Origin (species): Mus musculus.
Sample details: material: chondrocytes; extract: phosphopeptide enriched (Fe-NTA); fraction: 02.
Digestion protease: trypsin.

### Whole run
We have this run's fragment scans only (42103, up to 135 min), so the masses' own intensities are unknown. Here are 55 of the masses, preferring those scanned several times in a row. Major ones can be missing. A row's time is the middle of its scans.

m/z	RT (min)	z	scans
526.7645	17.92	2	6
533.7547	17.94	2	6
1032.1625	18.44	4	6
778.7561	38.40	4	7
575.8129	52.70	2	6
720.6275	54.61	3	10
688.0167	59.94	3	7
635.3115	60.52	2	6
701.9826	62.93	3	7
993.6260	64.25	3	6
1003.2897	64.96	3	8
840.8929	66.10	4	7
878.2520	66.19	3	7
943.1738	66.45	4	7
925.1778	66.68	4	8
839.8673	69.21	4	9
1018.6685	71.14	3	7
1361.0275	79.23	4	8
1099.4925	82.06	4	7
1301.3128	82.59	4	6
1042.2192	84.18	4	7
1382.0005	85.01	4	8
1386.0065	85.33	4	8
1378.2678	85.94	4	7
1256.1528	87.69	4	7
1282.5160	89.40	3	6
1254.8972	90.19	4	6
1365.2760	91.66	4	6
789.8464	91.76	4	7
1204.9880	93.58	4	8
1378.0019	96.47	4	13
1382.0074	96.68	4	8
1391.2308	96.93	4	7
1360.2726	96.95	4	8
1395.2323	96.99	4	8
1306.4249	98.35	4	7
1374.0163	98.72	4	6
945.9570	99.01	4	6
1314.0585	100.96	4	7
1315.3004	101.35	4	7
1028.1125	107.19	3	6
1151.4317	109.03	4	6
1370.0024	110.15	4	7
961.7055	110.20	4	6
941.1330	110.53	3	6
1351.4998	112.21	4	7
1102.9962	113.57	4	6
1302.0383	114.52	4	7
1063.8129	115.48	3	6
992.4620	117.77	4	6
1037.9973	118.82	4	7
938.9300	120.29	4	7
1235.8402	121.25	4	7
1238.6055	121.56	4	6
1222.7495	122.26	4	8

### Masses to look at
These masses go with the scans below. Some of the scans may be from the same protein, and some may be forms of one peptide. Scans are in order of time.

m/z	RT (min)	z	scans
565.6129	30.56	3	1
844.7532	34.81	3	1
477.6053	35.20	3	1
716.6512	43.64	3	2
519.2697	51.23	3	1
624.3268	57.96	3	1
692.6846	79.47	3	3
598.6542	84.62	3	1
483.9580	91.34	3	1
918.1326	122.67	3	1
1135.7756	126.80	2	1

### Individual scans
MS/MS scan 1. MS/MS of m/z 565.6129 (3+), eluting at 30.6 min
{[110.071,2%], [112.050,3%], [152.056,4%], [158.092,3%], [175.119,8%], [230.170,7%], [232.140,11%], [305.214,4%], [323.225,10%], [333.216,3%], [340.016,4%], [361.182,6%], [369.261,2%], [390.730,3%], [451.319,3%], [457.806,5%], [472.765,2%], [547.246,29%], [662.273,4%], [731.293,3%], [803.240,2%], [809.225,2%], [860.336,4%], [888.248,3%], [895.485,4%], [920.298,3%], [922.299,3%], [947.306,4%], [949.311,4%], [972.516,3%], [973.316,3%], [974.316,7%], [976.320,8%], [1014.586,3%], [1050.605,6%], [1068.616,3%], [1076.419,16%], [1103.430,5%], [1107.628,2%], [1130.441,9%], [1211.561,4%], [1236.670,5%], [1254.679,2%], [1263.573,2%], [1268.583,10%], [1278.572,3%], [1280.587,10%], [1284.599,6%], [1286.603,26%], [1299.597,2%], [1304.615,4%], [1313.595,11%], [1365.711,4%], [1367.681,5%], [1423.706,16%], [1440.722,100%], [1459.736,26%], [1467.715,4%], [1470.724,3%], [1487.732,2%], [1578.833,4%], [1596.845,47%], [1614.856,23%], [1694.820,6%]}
Annotated peaks: {"y1": 175.119, "y2": 232.140, "y3": 361.182, "y5": 547.246, "y6": 662.273, "b1²⁺": 369.261, "y1-NH3": 158.092, "y7-H3PO4": 731.293, "y8-H3PO4": 860.336, "b4-H3PO4": 1050.605, "b5-H3PO4": 1107.628, "b6-H3PO4": 1236.670, "b7-H3PO4": 1365.711, "parent": 1694.820, "intact tag": 305.214}
Putative IDs:
  (tmtpro)-K(tmtpro)ES(ph)DGEEGR	near certain
Source protein: Microtubule cross-linking factor 1 (Mtcl1, Q3UHU5)

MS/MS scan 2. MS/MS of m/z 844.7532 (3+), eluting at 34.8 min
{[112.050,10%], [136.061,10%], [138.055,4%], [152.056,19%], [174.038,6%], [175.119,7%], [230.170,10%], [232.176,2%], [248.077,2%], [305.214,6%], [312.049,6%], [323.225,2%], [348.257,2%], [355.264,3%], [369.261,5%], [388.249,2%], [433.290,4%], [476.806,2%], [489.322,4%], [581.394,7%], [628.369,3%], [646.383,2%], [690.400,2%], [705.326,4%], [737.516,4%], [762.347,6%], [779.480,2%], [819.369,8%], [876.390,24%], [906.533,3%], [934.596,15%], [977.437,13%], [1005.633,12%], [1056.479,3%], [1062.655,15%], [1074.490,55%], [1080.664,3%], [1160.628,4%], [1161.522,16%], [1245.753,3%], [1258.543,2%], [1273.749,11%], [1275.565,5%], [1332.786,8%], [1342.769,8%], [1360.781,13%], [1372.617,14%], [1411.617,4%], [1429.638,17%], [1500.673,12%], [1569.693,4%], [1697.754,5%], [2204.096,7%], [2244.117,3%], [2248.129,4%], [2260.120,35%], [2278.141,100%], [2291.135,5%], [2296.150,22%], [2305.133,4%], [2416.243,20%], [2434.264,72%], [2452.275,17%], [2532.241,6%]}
Annotated peaks: {"y1": 175.119, "y9": 705.326, "y10": 762.347, "y11": 819.369, "y12": 876.390, "y13": 977.437, "y14": 1074.490, "y15": 1161.522, "y16": 1275.565, "y17": 1372.617, "y18": 1429.638, "y19": 1500.673, "b1": 737.516, "b1²⁺": 369.261, "b2²⁺": 433.290, "b5": 1160.628, "y14-H2O": 1056.479, "y16-NH3": 1258.543, "y18-H2O": 1411.617, "y20-H3PO4": 1569.693, "y21-H3PO4": 1697.754, "b3-H3PO4": 934.596, "b4-H3PO4": 1005.633, "b5-H3PO4": 1062.655, "b7-H3PO4": 1273.749, "b8-H3PO4": 1360.781, "parent": 2532.241, "intact tag": 305.214}
Putative IDs:
  (tmtpro)-K(tmtpro)QS(ph)AGPNSPTGGGGGGGSGGTR	near certain
Source protein: Zinc finger SWIM domain-containing protein 8 (Zswim8, Q3UHH1)

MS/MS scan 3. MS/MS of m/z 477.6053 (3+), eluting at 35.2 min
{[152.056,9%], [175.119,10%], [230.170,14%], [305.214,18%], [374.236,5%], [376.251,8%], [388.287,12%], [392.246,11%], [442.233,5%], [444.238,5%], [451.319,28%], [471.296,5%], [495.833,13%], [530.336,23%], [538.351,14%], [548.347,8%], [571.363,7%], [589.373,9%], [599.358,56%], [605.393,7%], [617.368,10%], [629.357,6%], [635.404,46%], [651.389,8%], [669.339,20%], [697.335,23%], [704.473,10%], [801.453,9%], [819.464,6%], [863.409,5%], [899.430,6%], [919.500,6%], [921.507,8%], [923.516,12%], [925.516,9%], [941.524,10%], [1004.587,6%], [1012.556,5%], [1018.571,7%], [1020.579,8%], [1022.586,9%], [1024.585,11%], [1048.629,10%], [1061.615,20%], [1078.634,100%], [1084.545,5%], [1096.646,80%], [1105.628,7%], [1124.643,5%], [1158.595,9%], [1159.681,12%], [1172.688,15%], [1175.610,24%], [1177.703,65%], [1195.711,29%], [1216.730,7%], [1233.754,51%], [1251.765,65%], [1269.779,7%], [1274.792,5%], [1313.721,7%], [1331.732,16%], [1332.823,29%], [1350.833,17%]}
Annotated peaks: {"y1": 451.319, "y3": 605.393, "y5²⁺": 442.233, "b2": 548.347, "b2-H2O": 530.336, "intact tag": 305.214}
Putative IDs:
  (tmtpro)-RSPT(ph)PGK(tmtpro)	toss-up
  (tmtpro)-SRS(ph)PPAK(tmtpro)	long shot
  (tmtpro)-RS(ph)PTPGK(tmtpro)	long shot
Source protein: Microtubule-associated protein 1A (Map1a, Q9QYR6), if the peptide is right

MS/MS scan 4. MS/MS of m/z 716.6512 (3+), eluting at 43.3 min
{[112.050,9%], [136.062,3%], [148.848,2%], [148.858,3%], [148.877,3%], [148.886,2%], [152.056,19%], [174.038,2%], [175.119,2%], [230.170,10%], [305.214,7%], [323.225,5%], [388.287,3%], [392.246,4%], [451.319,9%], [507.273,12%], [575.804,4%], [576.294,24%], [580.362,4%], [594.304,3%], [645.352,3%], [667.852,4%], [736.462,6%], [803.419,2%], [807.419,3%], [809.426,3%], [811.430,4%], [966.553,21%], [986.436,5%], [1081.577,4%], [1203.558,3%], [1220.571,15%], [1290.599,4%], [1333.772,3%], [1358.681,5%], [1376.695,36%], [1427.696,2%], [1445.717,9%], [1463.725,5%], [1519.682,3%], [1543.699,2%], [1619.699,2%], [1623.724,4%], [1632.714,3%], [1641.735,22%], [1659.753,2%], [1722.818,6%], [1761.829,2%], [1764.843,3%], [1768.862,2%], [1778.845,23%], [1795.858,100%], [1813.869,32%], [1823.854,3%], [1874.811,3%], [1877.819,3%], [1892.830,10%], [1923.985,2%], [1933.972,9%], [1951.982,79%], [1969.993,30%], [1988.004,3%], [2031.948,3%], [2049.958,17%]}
Annotated peaks: {"y1": 451.319, "y2": 580.362, "y3": 736.462, "y5": 966.553, "y6": 1081.577, "b1": 392.246, "b2": 507.273, "y7-H3PO4²⁺": 575.804, "y9-H3PO4": 1376.695, "y10-H3PO4": 1543.699, "b3-H3PO4": 576.294, "intact tag": 305.214}
Putative IDs:
  (tmtpro)-SDS(ph)PES(ph)DTEREK(tmtpro)	near certain
Source protein: Pre-mRNA-processing factor 40 homolog A (Prpf40a, Q9R1C7)

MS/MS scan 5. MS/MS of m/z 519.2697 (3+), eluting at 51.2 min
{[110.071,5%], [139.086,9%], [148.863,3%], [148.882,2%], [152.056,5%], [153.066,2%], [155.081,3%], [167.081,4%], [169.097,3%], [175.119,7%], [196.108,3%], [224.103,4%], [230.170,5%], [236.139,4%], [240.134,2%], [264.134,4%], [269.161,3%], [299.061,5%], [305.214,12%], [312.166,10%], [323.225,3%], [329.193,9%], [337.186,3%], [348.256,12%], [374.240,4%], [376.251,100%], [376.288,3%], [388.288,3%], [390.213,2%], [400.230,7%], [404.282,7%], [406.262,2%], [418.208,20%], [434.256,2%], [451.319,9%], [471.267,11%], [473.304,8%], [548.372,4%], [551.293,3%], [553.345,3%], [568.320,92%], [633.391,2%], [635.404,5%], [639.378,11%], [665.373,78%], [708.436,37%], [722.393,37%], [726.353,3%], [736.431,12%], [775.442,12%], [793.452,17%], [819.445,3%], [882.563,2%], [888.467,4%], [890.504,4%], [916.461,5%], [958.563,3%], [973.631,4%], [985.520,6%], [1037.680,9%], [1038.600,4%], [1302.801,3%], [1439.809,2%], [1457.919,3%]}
Annotated peaks: {"y1": 175.119, "y3": 329.193, "y4": 400.230, "y5": 471.267, "y5²⁺": 236.139, "y6": 568.320, "y7": 665.373, "y8": 722.393, "y9": 819.445, "b1": 376.251, "b2": 473.304, "y3-NH3": 312.166, "y6-NH3": 551.293, "y10-H3PO4": 888.467, "y11-H3PO4": 985.520, "b4-H3PO4": 639.378, "b5-H3PO4": 736.431, "b6-H3PO4": 793.452, "b7-H3PO4": 890.504, "a1": 348.256, "internal PG": 155.081, "internal PA": 169.097, "internal PAA": 240.134, "internal PPAA": 337.186, "intact tag": 305.214}
Putative IDs:
  (tmtpro)-APPS(ph)PGPPAAPGR	near certain
Source protein: Microtubule cross-linking factor 1 (Mtcl1, Q3UHU5)

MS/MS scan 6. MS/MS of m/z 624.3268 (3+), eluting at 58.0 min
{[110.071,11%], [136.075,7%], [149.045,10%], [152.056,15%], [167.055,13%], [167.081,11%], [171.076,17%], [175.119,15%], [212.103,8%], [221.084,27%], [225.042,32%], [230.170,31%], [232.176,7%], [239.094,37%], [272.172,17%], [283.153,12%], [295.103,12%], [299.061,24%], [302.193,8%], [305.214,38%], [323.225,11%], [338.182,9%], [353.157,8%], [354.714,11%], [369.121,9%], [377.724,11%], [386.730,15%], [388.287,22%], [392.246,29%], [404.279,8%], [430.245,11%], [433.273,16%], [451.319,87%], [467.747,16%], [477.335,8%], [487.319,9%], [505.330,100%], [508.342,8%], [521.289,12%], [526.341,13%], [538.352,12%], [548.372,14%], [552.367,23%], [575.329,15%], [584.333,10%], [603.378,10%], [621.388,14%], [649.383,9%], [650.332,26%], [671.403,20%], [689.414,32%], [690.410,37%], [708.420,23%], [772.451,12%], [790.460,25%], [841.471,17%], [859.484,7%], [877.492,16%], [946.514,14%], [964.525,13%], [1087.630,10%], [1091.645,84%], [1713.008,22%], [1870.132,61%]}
Annotated peaks: {"y1": 451.319, "y2": 552.367, "b1": 392.246, "b2": 505.330, "b4": 689.414, "b5": 790.460, "b6": 877.492, "b7": 964.525, "y3-H3PO4": 621.388, "y4-H3PO4": 708.420, "y4-H3PO4²⁺": 354.714, "b2-H2O": 487.319, "b4-H2O": 671.403, "b5-H2O": 772.451, "b6-H2O": 859.484, "b7-H2O": 946.514, "a2": 477.335, "intact tag": 305.214}
Putative IDs:
  (tmtpro)-SLPSTSSTSS(ph)TK(tmtpro)	very likely
  (tmtpro)-SLPSTSSTS(ph)STK(tmtpro)	long shot
The site of the modification is ambiguous.
Source protein: Nuclear factor 1 A-type (Nfia, Q02780)

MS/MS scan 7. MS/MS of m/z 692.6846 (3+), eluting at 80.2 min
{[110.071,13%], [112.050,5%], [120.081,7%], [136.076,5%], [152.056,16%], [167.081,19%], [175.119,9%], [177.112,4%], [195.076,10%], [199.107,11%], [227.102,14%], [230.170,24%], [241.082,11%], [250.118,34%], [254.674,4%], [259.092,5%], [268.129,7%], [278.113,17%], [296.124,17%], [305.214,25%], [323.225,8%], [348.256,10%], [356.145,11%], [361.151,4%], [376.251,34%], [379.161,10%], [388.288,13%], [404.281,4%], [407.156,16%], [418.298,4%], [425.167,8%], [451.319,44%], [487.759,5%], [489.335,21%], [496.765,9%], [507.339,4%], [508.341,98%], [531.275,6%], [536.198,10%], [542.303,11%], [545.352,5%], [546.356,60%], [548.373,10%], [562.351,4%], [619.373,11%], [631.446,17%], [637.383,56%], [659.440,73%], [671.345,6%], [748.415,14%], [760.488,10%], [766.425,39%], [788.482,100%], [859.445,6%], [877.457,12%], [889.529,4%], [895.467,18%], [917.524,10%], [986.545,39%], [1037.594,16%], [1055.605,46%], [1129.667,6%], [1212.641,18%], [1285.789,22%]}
Annotated peaks: {"y1": 451.319, "y2": 508.341, "y2²⁺": 254.674, "y3": 637.383, "y4": 766.425, "y5": 895.467, "y6²⁺": 496.765, "b1": 376.251, "b2": 489.335, "b3": 546.356, "b4": 659.440, "b5": 788.482, "b6": 917.524, "y3-H2O": 619.373, "y4-H2O": 748.415, "y5-H2O": 877.457, "y6-H2O²⁺": 487.759, "y7-H3PO4²⁺": 531.275, "b7-H3PO4": 986.545, "b9-H3PO4": 1212.641, "a1": 348.256, "a4": 631.446, "a5": 760.488, "a6": 889.529, "internal PE-CO": 199.107, "internal PE": 227.102, "internal EE-H2O": 241.082, "internal EE": 259.092, "internal PEE": 356.145, "intact tag": 305.214}
Putative IDs:
  (tmtpro)-ALGLEES(ph)PEEEGK(tmtpro)	near certain
Source protein: Microtubule-associated protein 1A (Map1a, Q9QYR6)

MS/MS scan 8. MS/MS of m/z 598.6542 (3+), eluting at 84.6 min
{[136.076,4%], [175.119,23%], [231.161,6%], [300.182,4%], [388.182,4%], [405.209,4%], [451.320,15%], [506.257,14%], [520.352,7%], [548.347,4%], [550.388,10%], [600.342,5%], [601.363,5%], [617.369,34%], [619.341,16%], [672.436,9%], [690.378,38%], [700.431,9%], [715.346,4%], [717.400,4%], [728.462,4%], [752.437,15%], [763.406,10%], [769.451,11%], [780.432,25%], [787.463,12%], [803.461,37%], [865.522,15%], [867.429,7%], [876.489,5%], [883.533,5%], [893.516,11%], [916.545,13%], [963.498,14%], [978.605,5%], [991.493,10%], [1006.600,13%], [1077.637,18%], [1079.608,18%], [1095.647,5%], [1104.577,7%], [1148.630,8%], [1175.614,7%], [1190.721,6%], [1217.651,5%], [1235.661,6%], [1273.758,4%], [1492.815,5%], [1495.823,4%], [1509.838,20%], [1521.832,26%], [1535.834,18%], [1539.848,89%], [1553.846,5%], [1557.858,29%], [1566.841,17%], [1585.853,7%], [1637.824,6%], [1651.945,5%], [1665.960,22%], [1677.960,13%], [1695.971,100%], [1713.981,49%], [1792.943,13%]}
Annotated peaks: {"y1": 175.119, "y3": 405.209, "y4": 506.257, "y5": 619.341, "y6": 690.378, "y7": 803.461, "y8": 916.545, "y9": 1079.608, "b1²⁺": 231.161, "b2": 548.347, "b3": 715.346, "b5": 991.493, "b6": 1104.577, "b7": 1175.614, "y3-NH3": 388.182, "y10-H3PO4": 1148.630, "y11-H3PO4": 1235.661, "b3-H3PO4": 617.369, "b4-H3PO4": 780.432, "b5-H3PO4": 893.516, "b6-H3PO4": 1006.600, "b7-H3PO4": 1077.637, "b8-H3PO4": 1190.721, "a2": 520.352, "a5": 963.498, "imm Y": 136.076}
Putative IDs:
  (tmtpro)-RSS(ph)YLLAITTER	near certain
Source protein: Rho GTPase-activating protein 23 (Arhgap23, Q69ZH9)

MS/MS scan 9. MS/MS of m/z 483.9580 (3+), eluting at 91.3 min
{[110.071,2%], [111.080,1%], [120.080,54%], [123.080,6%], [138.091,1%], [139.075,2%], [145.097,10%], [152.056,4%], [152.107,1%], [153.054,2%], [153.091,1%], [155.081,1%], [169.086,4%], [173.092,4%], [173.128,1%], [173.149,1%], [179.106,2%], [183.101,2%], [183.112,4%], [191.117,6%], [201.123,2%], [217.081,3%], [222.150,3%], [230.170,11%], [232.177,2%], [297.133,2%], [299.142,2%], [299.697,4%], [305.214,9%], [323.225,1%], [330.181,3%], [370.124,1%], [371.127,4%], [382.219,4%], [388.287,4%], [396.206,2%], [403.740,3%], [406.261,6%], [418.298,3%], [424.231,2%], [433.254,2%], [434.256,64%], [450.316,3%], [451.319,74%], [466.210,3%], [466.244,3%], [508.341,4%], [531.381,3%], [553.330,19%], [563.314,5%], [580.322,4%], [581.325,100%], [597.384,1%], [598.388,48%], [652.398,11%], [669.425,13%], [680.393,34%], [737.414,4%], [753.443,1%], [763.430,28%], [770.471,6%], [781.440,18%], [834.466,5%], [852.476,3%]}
Annotated peaks: {"y1": 451.319, "y2": 598.388, "y2²⁺": 299.697, "y3": 669.425, "y4": 770.471, "b1": 434.256, "b2": 581.325, "b3": 680.393, "b4": 781.440, "b5": 852.476, "y4-NH3": 753.443, "b2-H2O": 563.314, "b4-H2O": 763.430, "b5-H2O": 834.466, "a1": 406.261, "a2": 553.330, "a3": 652.398, "internal TA-CO": 145.097, "internal TA-H2O": 155.081, "internal TA": 173.092, "internal VT-CO": 173.128, "internal VT-H2O": 183.112, "internal VT": 201.123, "imm F": 120.080, "intact tag": 305.214}
Putative IDs:
  (tmtpro)-EFVTAFK(tmtpro)	near certain
Source protein: Protein disulfide-isomerase A4 (Pdia4, P08003)

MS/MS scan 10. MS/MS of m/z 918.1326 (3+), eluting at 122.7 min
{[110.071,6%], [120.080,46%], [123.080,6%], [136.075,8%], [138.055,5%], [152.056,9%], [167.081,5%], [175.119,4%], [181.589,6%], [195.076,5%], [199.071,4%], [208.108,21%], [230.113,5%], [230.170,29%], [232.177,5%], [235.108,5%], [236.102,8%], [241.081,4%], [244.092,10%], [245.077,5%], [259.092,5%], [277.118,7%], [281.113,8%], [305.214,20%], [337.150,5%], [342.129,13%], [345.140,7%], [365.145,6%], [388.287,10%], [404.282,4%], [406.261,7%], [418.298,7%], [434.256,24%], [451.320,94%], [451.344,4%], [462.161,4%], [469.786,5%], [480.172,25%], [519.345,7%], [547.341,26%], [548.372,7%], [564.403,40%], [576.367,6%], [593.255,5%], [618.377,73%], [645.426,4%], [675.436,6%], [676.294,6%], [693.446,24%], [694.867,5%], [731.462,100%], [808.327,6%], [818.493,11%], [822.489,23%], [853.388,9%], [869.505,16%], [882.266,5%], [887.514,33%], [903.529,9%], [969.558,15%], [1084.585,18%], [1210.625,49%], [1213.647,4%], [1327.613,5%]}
Annotated peaks: {"y1": 451.320, "y2": 564.403, "y3": 693.446, "y4": 822.489, "y5": 969.558, "y6": 1084.585, "b1": 434.256, "b2": 547.341, "b3": 618.377, "b4": 731.462, "b5": 818.493, "y3-H2O": 675.436, "b6-H3PO4": 887.514, "a1": 406.261, "a2": 519.345, "internal TQ": 230.113, "internal EE-H2O": 241.081, "internal QD": 244.092, "internal ED": 245.077, "internal EE": 259.092, "internal FE": 277.118, "internal PED": 342.129, "internal TQD": 345.140, "imm F": 120.080, "intact tag": 305.214}
Putative IDs:
  (tmtpro)-ELALSS(ph)PEDLTQDFEELK(tmtpro)	very likely
Source protein: Microtubule-associated protein 1A (Map1a, Q9QYR6)

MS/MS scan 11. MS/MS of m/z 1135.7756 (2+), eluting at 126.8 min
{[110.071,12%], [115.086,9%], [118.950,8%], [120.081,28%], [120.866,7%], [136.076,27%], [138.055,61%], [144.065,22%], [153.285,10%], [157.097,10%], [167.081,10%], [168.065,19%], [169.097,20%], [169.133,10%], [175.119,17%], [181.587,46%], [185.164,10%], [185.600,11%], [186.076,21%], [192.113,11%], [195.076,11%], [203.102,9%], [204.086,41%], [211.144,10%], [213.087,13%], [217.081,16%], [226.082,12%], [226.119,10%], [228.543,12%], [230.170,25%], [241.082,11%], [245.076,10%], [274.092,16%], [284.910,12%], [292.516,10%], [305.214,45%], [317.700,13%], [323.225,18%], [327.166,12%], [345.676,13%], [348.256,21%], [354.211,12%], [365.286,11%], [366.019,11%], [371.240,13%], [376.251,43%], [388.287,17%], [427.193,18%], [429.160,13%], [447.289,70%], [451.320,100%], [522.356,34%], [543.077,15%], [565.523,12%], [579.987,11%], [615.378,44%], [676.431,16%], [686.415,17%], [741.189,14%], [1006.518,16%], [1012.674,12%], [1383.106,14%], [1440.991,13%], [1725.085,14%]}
Annotated peaks: nothing assigned
Putative IDs: unidentified

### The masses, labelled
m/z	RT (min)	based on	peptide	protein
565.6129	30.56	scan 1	(tmtpro)-K(tmtpro)ES(ph)DGEEGR	Mtcl1
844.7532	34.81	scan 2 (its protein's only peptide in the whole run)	(tmtpro)-K(tmtpro)QS(ph)AGPNSPTGGGGGGGSGGTR	Zswim8 (rests on one peptide)
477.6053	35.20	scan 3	(tmtpro)-RSPT(ph)PGK(tmtpro) (only a guess)	Map1a, if the peptide is right
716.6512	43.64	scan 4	(tmtpro)-SDS(ph)PES(ph)DTEREK(tmtpro)	Prpf40a
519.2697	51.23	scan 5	(tmtpro)-APPS(ph)PGPPAAPGR	Mtcl1
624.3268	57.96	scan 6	(tmtpro)-SLPSTSSTSS(ph)TK(tmtpro) (site uncertain)	Nfia
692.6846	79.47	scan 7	(tmtpro)-ALGLEES(ph)PEEEGK(tmtpro)	Map1a
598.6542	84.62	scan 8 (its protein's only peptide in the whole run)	(tmtpro)-RSS(ph)YLLAITTER	Arhgap23 (rests on one peptide)
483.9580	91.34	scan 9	(tmtpro)-EFVTAFK(tmtpro)	Pdia4
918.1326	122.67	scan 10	(tmtpro)-ELALSS(ph)PEDLTQDFEELK(tmtpro)	Map1a
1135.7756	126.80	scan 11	not assigned	-

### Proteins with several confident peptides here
- Scans 1 and 5: 2 peptides of Microtubule cross-linking factor 1 (Mtcl1, Q3UHU5). These scans cover residues 81-93 and 746-754 of its 1945 residues.
- Scans 7 and 10: 2 peptides of Microtubule-associated protein 1A (Map1a, Q9QYR6). These scans cover residues 522-539 and 1600-1612 of its 2776 residues. Scan 3 may belong here too.